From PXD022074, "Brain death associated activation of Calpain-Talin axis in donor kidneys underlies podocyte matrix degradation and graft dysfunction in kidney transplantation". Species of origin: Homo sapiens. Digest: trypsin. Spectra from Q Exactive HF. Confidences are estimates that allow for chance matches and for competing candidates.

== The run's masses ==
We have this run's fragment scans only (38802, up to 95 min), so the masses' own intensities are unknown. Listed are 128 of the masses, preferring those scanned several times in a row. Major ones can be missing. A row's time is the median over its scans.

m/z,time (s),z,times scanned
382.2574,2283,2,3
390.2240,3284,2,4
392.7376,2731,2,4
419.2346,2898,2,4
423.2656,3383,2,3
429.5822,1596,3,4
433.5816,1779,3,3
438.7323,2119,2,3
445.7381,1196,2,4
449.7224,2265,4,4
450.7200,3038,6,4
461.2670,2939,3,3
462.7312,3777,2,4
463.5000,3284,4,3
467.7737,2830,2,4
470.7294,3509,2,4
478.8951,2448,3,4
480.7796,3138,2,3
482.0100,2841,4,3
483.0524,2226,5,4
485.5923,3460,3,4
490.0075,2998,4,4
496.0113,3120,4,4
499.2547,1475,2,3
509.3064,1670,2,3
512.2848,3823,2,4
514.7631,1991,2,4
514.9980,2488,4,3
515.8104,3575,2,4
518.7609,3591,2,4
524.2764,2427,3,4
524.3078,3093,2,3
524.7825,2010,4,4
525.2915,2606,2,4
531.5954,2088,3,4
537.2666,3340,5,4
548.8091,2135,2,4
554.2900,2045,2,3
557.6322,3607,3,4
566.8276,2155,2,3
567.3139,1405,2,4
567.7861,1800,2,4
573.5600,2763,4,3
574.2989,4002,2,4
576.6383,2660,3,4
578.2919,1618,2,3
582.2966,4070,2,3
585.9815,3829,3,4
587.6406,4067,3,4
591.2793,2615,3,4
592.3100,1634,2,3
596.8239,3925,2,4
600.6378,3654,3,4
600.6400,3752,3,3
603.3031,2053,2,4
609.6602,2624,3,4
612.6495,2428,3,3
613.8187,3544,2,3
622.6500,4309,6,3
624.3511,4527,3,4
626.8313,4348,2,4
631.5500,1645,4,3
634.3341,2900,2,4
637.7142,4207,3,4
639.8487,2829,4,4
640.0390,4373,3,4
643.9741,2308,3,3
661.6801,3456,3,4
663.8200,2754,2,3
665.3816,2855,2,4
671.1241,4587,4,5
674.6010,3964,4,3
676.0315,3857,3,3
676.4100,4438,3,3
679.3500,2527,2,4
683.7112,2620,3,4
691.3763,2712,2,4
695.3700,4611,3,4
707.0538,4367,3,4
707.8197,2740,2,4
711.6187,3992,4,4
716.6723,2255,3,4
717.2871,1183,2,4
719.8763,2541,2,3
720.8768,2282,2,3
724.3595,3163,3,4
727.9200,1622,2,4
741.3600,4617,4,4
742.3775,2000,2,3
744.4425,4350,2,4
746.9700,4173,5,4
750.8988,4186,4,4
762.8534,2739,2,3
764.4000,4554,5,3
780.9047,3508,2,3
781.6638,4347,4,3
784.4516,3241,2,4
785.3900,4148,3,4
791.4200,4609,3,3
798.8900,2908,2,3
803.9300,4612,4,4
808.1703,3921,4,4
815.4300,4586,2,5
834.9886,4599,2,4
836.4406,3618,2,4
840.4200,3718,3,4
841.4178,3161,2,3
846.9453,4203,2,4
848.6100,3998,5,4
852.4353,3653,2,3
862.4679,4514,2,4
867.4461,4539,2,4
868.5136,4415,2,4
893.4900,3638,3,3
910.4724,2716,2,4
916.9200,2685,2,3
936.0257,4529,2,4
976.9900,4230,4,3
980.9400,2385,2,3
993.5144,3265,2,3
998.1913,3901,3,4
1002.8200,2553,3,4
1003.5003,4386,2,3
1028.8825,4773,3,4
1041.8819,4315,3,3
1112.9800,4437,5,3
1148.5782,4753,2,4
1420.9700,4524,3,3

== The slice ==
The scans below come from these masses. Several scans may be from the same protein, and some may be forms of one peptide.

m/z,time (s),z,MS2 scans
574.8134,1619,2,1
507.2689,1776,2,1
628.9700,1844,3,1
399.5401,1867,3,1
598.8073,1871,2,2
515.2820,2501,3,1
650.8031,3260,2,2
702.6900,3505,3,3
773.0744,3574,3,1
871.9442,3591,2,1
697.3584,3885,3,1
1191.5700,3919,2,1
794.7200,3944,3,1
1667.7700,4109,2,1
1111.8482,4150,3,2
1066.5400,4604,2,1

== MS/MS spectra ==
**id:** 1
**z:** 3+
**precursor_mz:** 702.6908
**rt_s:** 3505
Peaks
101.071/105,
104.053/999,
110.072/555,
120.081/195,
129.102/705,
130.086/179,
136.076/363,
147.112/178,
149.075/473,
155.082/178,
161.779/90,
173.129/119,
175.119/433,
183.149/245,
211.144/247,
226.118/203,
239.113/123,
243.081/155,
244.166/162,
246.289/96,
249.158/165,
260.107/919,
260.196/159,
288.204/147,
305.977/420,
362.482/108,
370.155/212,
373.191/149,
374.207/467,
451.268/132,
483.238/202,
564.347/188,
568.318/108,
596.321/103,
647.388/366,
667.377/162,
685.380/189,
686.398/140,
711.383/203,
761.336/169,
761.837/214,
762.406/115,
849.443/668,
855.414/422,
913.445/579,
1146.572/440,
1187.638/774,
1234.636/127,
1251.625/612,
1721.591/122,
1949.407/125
Peptide matches:
- MQIMTHLPGAISDM(ox)IYIR (99%)
From: D-beta-hydroxybutyrate dehydrogenase, mitochondrial (BDH1, Q02338)
Marked peaks: 104.053 = M immonium | 260.107 = b2 | 1187.638 = y11-CH4SO | 849.443 = y7-CH4SO | 1251.625 = y11 | 913.445 = y7 | 110.072 = H immonium | 175.119 = y1 | 855.414 = b7 | 647.388 = y5-CH4SO | 136.076 = Y immonium | 211.144 = internal-LP | 183.149 = internal-LP-CO | 370.155 = internal-MTH | 711.383 = y5 | 226.118 = internal-PGA | 483.238 = internal-IMTH | 564.347 = y4 | 155.082 = internal-PG | 243.081 = b2-NH3 | 373.191 = b3 | 288.204 = y2 | 451.268 = y3 | 1234.636 = y11-NH3 | 239.113 = internal-TH | 101.071 = Q immonium

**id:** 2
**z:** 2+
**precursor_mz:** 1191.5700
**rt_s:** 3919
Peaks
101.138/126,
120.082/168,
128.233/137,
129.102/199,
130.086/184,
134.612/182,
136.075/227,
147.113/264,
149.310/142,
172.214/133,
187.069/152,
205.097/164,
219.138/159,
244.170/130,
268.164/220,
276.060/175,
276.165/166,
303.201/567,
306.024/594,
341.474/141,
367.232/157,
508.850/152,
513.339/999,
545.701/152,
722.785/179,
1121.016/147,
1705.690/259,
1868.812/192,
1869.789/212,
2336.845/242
Peptide matches:
- FGVEAFSDC(cam)LRYEMYPLGVK via the M+1 peak (60%)
- another sequence or form (40%)
From: D-beta-hydroxybutyrate dehydrogenase, mitochondrial (BDH1, Q02338), if the peptide is right
Marked peaks: 513.339 = y5 | 303.201 = y3 | 147.113 = y1 | 136.075 = Y immonium | 268.164 = internal-PLG | 129.102 = y1-H2O | 1868.812 = b15 | 130.086 = y1-NH3 | 120.082 = F immonium | 276.165 = a3 | 205.097 = b2 | 367.232 = internal-PLGV

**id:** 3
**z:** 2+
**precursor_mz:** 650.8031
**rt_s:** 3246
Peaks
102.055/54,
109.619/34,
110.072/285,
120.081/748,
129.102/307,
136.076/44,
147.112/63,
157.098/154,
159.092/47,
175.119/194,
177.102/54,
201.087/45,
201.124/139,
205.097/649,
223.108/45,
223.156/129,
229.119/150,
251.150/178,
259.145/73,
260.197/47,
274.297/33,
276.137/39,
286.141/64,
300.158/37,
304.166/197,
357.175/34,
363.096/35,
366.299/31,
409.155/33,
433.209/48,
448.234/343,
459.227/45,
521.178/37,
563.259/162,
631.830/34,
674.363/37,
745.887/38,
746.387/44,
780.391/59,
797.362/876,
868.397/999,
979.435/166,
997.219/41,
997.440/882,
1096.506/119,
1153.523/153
Peptide matches:
- FGVEAFSDC(cam)LR (99%)
From: D-beta-hydroxybutyrate dehydrogenase, mitochondrial (BDH1, Q02338)
Marked peaks: 868.397 = y7 | 997.440 = y8 | 797.362 = y6 | 120.081 = F immonium | 205.097 = b2 | 448.234 = y3 | 129.102 = internal-GV-CO | 304.166 = b3 | 175.119 = y1 | 979.435 = y8-H2O | 563.259 = y4 | 157.098 = internal-GV | 1153.523 = y10 | 229.119 = internal-VE | 201.124 = internal-VE-CO | 1096.506 = y9 | 286.141 = internal-GVE | 177.102 = a2 | 102.055 = E immonium | 433.209 = b4 | 201.087 = internal-EA | 300.158 = internal-VEA | 363.096 = internal-SDC(cam) | 357.175 = internal-GVEA

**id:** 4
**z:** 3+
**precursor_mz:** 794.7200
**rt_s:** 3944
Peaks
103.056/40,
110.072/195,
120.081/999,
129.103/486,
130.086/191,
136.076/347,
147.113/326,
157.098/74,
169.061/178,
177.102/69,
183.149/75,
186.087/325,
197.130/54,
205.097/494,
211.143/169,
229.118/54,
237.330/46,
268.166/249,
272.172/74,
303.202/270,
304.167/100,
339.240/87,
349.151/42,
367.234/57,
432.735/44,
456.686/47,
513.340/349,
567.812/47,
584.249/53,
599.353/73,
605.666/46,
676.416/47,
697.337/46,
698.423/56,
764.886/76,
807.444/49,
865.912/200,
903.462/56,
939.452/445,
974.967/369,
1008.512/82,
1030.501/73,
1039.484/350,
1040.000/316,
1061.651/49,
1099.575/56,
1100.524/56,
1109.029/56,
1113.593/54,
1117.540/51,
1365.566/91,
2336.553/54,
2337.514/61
Peptide matches:
- FGVEAFSDC(cam)LRYEMYPLGVK via the M+1 peak (99%)
From: D-beta-hydroxybutyrate dehydrogenase, mitochondrial (BDH1, Q02338)
Marked peaks: 120.081 = F immonium | 205.097 = b2 | 129.103 = y1-H2O | 939.452 = y15^2 | 974.967 = y16^2 | 1039.484 = y17^2 | 513.340 = y5 | 136.076 = Y immonium | 147.113 = y1 | 303.202 = y3 | 268.166 = internal-PLG | 865.912 = y14^2 | 130.086 = y1-NH3 | 211.143 = internal-PL | 304.167 = b3 | 764.886 = y12^2 | 183.149 = internal-PL-CO | 157.098 = internal-GV | 177.102 = a2 | 367.234 = internal-PLGV | 229.118 = internal-VE | 1117.540 = y19^2 | 807.444 = y7

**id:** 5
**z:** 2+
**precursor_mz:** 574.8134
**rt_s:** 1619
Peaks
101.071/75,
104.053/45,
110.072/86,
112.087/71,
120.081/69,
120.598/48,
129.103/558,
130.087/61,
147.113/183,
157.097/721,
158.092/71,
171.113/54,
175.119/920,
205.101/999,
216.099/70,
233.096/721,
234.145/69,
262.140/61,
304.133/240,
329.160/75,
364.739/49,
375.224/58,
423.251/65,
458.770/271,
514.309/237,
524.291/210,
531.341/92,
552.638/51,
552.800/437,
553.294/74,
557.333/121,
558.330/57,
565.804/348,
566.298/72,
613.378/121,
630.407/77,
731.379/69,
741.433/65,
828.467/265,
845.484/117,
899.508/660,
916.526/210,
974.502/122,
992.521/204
Peptide matches:
- TMASQVSIRR (99%)
From: Large ribosomal subunit protein mL45 (MRPL45, Q9BRJ2)
Marked peaks: 205.101 = a2 | 175.119 = y1 | 233.096 = b2 | 899.508 = y8-NH3 | 565.804 = p-H2O^2 | 458.770 = y8^2 | 828.467 = y7-NH3 | 304.133 = b3 | 514.309 = y4-NH3 | 524.291 = y9^2 | 916.526 = y8 | 974.502 = b9 | 613.378 = y5-NH3 | 531.341 = y4 | 630.407 = y5 | 101.071 = Q immonium | 566.298 = p-NH3^2 | 158.092 = y1-NH3 | 112.087 = R-NH3 immonium | 216.099 = internal-SQ | 741.433 = y6-NH3 | 423.251 = y7^2 | 104.053 = M immonium

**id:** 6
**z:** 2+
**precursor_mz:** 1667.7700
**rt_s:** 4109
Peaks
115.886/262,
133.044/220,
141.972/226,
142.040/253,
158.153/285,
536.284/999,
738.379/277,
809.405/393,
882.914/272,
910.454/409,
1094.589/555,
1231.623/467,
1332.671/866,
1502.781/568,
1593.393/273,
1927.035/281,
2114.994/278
Peptide matches:
- METYC(cam)SSGSTDTSPVIDAVTHALTATTPYTR via the M+1 peak (90%)
From: D-beta-hydroxybutyrate dehydrogenase, mitochondrial (BDH1, Q02338)
Marked peaks: 536.284 = y4 | 1332.671 = y12 | 1502.781 = y14 | 1094.589 = y10 | 1231.623 = y11 | 910.454 = y8 | 809.405 = y7 | 1927.035 = y18 | 738.379 = y6

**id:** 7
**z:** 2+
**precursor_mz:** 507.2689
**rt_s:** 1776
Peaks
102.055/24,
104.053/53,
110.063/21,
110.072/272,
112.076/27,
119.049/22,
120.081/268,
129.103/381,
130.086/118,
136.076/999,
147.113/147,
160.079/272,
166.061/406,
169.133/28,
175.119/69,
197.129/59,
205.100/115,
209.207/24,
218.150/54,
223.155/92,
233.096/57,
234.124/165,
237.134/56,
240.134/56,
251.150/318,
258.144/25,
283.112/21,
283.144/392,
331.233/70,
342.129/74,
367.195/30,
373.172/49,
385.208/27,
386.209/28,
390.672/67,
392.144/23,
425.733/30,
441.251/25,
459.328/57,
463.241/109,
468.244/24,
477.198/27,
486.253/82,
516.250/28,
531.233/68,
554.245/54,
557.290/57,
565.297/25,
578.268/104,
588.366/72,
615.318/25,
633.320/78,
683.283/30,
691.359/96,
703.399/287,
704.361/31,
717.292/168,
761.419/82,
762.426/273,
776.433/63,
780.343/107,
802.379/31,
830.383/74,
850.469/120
Peptide matches:
- YFDEKIAK (99%)
From: D-beta-hydroxybutyrate dehydrogenase, mitochondrial (BDH1, Q02338)
Marked peaks: 136.076 = Y immonium | 283.144 = a2 | 129.103 = y1-H2O | 703.399 = y6 | 120.081 = F immonium | 147.113 = y1 | 850.469 = y7 | 130.086 = y1-NH3 | 486.253 = internal-DEKI | 588.366 = y5 | 331.233 = y3 | 459.328 = y4 | 218.150 = y2 | 373.172 = internal-DEK | 425.733 = y7^2 | 102.055 = E immonium | 392.144 = internal-FDE
Probable second peptide in the scan: RC(cam)VDEGLLDC(cam)KR, charge 3, m/z 507.58; its peaks: 175.119 = y1 | 463.241 = y3 | 531.233 = b4 | 578.268 = y4 | 691.359 = y5 | 717.292 = b6 | 830.383 = b7

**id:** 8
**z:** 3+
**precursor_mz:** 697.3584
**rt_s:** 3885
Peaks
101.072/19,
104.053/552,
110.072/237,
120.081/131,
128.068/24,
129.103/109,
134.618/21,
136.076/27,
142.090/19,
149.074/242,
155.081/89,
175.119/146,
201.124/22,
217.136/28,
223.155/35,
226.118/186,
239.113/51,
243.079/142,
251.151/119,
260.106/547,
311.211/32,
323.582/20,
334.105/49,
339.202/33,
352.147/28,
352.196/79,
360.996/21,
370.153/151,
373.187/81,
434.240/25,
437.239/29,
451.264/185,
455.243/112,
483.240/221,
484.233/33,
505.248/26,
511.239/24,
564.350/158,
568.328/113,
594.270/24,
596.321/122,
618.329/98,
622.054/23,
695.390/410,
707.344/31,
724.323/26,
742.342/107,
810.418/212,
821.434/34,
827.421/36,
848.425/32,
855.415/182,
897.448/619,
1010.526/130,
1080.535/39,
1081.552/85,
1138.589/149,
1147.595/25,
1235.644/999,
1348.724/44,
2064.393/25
Compared with scan 1, this peptide measures about 16.00 Da lighter. Recurring here: that scan's b2, b3, b7, y1, y3 and y4. Shifted by that mass: scan 1's y5 to 695.390, y7 to 897.448, y11 to 1235.644.
Peptide matches:
- MQIMTHLPGAISDMIYIR (99%)
From: D-beta-hydroxybutyrate dehydrogenase, mitochondrial (BDH1, Q02338)
Marked peaks: 1235.644 = y11 | 897.448 = y7 | 104.053 = M immonium | 260.106 = b2 | 695.390 = y5 | 110.072 = H immonium | 483.240 = internal-IMTH | 810.418 = y6 | 226.118 = internal-PGA | 451.264 = y3 | 855.415 = b7 | 564.350 = y4 | 370.153 = internal-MTH | 1138.589 = y10 | 175.119 = y1 | 243.079 = b2-NH3 | 1010.526 = y8 | 251.151 = internal-HL | 742.342 = b6 | 618.329 = y11^2 | 155.081 = internal-PG | 1081.552 = y9 | 373.187 = b3 | 352.196 = internal-THL | 239.113 = internal-TH | 334.105 = internal-SDM | 1348.724 = y12 | 1080.535 = b10 | 827.421 = a7 | 223.155 = internal-HL-CO | 339.202 = internal-LPGA | 136.076 = Y immonium | 724.323 = b6-H2O | 505.248 = b9^2 | 434.240 = y3-NH3 | 201.124 = internal-IS | 101.072 = Q immonium

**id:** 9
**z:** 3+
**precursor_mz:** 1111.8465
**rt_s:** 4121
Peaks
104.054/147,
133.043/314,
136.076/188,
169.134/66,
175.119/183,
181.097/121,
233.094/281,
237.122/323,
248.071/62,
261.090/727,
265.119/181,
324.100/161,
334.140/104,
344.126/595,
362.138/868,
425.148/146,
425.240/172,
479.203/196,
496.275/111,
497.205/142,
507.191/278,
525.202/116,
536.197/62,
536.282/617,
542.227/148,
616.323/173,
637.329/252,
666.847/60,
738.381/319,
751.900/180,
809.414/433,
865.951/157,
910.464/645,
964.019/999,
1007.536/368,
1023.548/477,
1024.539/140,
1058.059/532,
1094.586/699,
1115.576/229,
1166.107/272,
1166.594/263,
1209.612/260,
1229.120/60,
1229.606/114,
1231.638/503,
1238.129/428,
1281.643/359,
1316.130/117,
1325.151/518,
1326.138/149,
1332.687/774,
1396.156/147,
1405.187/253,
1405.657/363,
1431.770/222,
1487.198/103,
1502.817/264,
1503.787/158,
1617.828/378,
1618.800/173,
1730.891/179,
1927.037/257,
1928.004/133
Peptide matches:
- METYC(cam)SSGSTDTSPVIDAVTHALTATTPYTR (99%)
From: D-beta-hydroxybutyrate dehydrogenase, mitochondrial (BDH1, Q02338)
Marked peaks: 964.019 = y18^2 | 362.138 = b3 | 1332.687 = y12 | 261.090 = b2 | 1094.586 = y10 | 910.464 = y8 | 536.282 = y4 | 344.126 = b3-H2O | 1058.059 = y20^2 | 1325.151 = y26^2 | 1231.638 = y11 | 1023.548 = y9 | 809.414 = y7 | 1238.129 = y24^2 | 1617.828 = y15 | 1007.536 = y19^2 | 1281.643 = y25^2 | 237.122 = internal-TY-CO | 738.381 = y6 | 133.043 = C(cam) immonium | 233.094 = a2 | 507.191 = b4-H2O | 1166.107 = y22^2 | 1502.817 = y14 | 1209.612 = y23^2 | 1927.037 = y18 | 1405.187 = y27^2 | 637.329 = y5 | 1115.576 = y21^2 | 1431.770 = y13 | 136.076 = Y immonium | 175.119 = y1 | 265.119 = internal-TY | 751.900 = y14^2 | 1730.891 = y16 | 616.323 = y11^2 | 425.240 = internal-PVID | 324.100 = internal-YC(cam) | 865.951 = y16^2 | 1396.156 = y27-H2O^2 | 104.054 = M immonium | 425.148 = internal-TYC(cam) | 497.205 = a4 | 1316.130 = y26-H2O^2 | 525.202 = b4 | 1229.606 = y24-NH3^2 | 496.275 = internal-PVIDA | 334.140 = a3 | 248.071 = internal-C(cam)S | 666.847 = y12^2 | 1229.120 = y24-H2O^2

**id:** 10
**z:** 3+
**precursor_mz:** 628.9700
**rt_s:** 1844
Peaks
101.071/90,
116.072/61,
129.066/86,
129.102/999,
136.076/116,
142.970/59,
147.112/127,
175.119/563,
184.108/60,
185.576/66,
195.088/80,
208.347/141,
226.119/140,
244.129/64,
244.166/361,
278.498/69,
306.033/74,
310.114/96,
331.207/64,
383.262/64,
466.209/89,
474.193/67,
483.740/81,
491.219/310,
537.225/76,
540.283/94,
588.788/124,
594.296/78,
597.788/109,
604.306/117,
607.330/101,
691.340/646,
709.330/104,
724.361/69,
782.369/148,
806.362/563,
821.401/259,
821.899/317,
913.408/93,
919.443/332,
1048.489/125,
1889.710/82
Peptide matches:
- DKGHDGVKELDSLNSDR (90%)
From: D-beta-hydroxybutyrate dehydrogenase, mitochondrial (BDH1, Q02338)
Marked peaks: 691.340 = y6 | 175.119 = y1 | 806.362 = y7 | 919.443 = y8 | 821.899 = y15^2 13C | 491.219 = y4 | 821.401 = y15^2 | 226.119 = b2-H2O | 1048.489 = y9 | 588.788 = y10^2 | 604.306 = y5 | 597.788 = b11^2 | 709.330 = b7 | 310.114 = internal-GHD | 540.283 = b10^2 | 483.740 = b9^2 | 195.088 = internal-GH | 724.361 = y13^2 | 474.193 = y4-NH3 | 244.129 = b2

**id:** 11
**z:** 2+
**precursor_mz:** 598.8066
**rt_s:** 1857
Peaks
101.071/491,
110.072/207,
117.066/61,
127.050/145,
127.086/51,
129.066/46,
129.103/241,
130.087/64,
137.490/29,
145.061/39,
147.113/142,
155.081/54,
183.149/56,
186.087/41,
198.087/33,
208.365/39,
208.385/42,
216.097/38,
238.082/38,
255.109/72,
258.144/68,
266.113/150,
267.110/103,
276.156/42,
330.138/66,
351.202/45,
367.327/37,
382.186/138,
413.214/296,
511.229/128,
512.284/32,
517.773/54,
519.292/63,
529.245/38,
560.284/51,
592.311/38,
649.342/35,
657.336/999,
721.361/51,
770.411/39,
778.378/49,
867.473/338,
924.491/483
Peptide matches:
- GSQGPLPFHEK (99%)
From: Mitochondrial dicarboxylate carrier (SLC25A10, Q9UBX3)
Marked peaks: 657.336 = y5 | 101.071 = Q immonium | 924.491 = y8 | 867.473 = y7 | 413.214 = y3 | 129.103 = y1-H2O | 110.072 = H immonium | 127.050 = b2-H2O | 147.113 = y1 | 382.186 = internal-PFH | 511.229 = internal-PFHE | 267.110 = internal-HE | 255.109 = b3-H2O | 258.144 = y2-H2O | 330.138 = b4 | 130.087 = y1-NH3 | 117.066 = a2 | 155.081 = internal-GP | 517.773 = y9-H2O^2 | 560.284 = y4 | 127.086 = internal-GP-CO | 276.156 = y2 | 186.087 = internal-QG | 145.061 = b2 | 216.097 = internal-SQ | 198.087 = internal-SQ-H2O

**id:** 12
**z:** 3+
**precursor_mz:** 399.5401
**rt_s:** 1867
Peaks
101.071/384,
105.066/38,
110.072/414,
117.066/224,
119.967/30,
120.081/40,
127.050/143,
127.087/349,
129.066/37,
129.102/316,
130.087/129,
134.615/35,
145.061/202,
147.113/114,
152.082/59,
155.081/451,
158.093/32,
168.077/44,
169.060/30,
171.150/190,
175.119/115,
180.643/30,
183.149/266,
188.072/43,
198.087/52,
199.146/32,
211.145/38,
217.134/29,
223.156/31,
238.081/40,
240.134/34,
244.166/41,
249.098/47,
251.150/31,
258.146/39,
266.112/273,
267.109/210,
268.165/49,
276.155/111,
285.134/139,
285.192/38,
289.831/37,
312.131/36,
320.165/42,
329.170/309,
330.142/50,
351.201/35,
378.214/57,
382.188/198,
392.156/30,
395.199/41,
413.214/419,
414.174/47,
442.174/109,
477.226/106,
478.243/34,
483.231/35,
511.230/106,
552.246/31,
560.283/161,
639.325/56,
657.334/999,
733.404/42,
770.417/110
Same neutral mass as scan 11, at another charge and at about the same time. The peaks in common include that scan's b2, b4, y1, y2, y3, y4 and y5.
Peptide matches:
- GSQGPLPFHEK (99%)
From: Mitochondrial dicarboxylate carrier (SLC25A10, Q9UBX3)
Marked peaks: 657.334 = y5 | 155.081 = internal-GP | 413.214 = y3 | 110.072 = H immonium | 101.071 = Q immonium | 127.087 = internal-GP-CO | 129.102 = y1-H2O | 329.170 = y5^2 | 183.149 = internal-PL-CO | 117.066 = a2 | 267.109 = internal-HE | 145.061 = b2 | 382.188 = internal-PFH | 560.283 = y4 | 127.050 = b2-H2O | 285.134 = internal-FH | 130.087 = y1-NH3 | 147.113 = y1 | 276.155 = y2 | 770.417 = y6 | 511.230 = internal-PFHE | 639.325 = y5-H2O | 330.142 = b4 | 268.165 = internal-GPL | 249.098 = internal-HE-H2O | 320.165 = y5-H2O^2 | 395.199 = y3-H2O | 120.081 = F immonium | 258.146 = y2-H2O | 211.145 = internal-PL | 312.131 = b4-H2O

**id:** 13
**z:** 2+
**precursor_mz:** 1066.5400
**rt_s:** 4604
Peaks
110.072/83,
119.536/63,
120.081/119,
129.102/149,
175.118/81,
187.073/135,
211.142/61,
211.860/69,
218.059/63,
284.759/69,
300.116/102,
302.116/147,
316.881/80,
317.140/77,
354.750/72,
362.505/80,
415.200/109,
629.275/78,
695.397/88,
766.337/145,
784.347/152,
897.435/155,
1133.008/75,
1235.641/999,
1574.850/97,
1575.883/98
Peptide matches:
- (+26)-M(ox)QIMTHLPGAISDMIYIR (40%)
- another sequence or form (60%)
From: D-beta-hydroxybutyrate dehydrogenase, mitochondrial (BDH1, Q02338), if the peptide is right
Marked peaks: 897.435 = b7 | 784.347 = b6 | 302.116 = b2 | 766.337 = b6-H2O | 415.200 = b3 | 695.397 = y5 | 110.072 = H immonium | 175.118 = y1 | 629.275 = b5-H2O | 211.142 = internal-LP

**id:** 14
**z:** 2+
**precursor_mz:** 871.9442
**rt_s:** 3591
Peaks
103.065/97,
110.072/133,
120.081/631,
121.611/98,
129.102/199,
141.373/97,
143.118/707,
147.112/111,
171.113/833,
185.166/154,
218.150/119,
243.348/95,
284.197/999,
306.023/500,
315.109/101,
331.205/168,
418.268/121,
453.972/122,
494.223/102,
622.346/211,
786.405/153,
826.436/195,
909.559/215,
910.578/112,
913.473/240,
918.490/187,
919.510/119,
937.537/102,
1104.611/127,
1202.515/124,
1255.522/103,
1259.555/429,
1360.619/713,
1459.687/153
Peptide matches: unknown

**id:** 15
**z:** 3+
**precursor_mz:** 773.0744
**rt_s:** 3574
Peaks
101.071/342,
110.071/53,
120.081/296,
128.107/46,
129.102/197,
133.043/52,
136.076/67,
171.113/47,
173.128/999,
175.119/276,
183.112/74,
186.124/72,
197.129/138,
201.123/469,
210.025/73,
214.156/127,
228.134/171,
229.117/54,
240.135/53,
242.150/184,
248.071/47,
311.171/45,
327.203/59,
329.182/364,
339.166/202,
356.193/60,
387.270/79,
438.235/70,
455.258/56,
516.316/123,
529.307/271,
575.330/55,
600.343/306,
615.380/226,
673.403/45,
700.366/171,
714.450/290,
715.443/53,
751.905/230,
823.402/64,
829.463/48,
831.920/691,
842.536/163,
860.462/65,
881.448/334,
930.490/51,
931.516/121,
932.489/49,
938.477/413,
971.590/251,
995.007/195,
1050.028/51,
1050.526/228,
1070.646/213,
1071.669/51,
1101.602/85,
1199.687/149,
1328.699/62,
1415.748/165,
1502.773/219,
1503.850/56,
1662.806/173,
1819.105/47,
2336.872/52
Peptide matches:
- TVQLNVC(cam)SSEEVEKVVEIVR (99%)
From: D-beta-hydroxybutyrate dehydrogenase, mitochondrial (BDH1, Q02338)
Marked peaks: 173.128 = a2 | 831.920 = y14^2 | 201.123 = b2 | 938.477 = y16^2 | 329.182 = b3 | 101.071 = Q immonium | 881.448 = y15^2 | 600.343 = y10^2 | 714.450 = y6 | 175.119 = y1 | 971.590 = y8 | 751.905 = y13^2 | 1050.526 = y18-NH3^2 | 615.380 = y5 | 1070.646 = y9 | 995.007 = y17^2 | 242.150 = internal-QL | 1662.806 = y14 | 228.134 = internal-VQ | 1415.748 = y12 | 842.536 = y7 | 1199.687 = y10 | 214.156 = internal-QL-CO | 516.316 = y4 | 387.270 = y3 | 183.112 = b2-H2O | 823.402 = y14-NH3^2 | 356.193 = internal-QLN | 327.203 = internal-LNV | 455.258 = internal-VQLN | 229.117 = internal-EV | 133.043 = C(cam) immonium | 1050.028 = y18-H2O^2 | 248.071 = internal-C(cam)S | 311.171 = b3-H2O

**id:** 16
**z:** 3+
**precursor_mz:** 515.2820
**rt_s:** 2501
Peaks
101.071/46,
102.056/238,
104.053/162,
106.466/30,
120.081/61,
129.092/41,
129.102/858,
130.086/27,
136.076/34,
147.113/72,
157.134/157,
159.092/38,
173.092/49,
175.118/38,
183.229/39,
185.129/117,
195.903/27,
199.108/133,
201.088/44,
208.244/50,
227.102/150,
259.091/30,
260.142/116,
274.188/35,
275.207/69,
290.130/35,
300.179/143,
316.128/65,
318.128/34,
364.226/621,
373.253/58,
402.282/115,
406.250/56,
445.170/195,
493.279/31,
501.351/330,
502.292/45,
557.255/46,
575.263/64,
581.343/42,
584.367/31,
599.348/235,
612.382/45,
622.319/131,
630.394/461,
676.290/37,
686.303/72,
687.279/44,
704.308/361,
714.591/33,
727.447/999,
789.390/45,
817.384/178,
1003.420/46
Peptide matches:
- KMWEELPEVVRK (99%)
From: D-beta-hydroxybutyrate dehydrogenase, mitochondrial (BDH1, Q02338)
Marked peaks: 727.447 = y6 | 129.102 = y1-H2O | 364.226 = y6^2 | 630.394 = y5 | 704.308 = b5 | 501.351 = y4 | 102.056 = E immonium | 445.170 = internal-WEE | 817.384 = b6 | 104.053 = M immonium | 227.102 = internal-PE | 199.108 = internal-PE-CO | 260.142 = b2 | 402.282 = y3 | 686.303 = b5-H2O | 147.113 = y1 | 316.128 = internal-WE | 575.263 = b4 | 557.255 = b4-H2O | 612.382 = y5-H2O | 687.279 = b5-NH3 | 581.343 = internal-PEVVR | 159.092 = W immonium | 290.130 = internal-MW-CO | 318.128 = internal-MW | 259.091 = internal-EE | 130.086 = y1-NH3

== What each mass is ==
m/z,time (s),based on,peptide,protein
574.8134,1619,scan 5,TMASQVSIRR,MRPL45
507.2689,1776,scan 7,YFDEKIAK,BDH1
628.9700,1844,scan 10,DKGHDGVKELDSLNSDR,BDH1
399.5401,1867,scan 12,GSQGPLPFHEK,SLC25A10
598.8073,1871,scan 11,GSQGPLPFHEK,SLC25A10
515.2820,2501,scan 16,KMWEELPEVVRK,BDH1
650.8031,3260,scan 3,FGVEAFSDC(cam)LR,BDH1
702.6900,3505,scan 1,MQIMTHLPGAISDM(ox)IYIR,BDH1
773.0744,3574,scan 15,TVQLNVC(cam)SSEEVEKVVEIVR,BDH1
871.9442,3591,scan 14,not assigned,-
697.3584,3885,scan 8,MQIMTHLPGAISDMIYIR,BDH1
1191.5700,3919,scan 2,FGVEAFSDC(cam)LRYEMYPLGVK via the M+1 peak (uncertain),"BDH1, if the peptide is right"
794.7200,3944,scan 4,FGVEAFSDC(cam)LRYEMYPLGVK via the M+1 peak,BDH1
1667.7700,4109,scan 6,METYC(cam)SSGSTDTSPVIDAVTHALTATTPYTR via the M+1 peak,BDH1
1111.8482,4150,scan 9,METYC(cam)SSGSTDTSPVIDAVTHALTATTPYTR,BDH1
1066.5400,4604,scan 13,(+26)-M(ox)QIMTHLPGAISDMIYIR (only a guess),"BDH1, if the peptide is right"

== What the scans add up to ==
- Scans 1, 3, 4, 6, 7, 8, 9, 10, 15 and 16: 8 peptides of D-beta-hydroxybutyrate dehydrogenase, mitochondrial (BDH1, Q02338). These scans cover residues 90-106, 109-128, 213-232, 259-270, 276-314 and 326-343 of its 343 residues. Scans 2 and 13 may belong here too.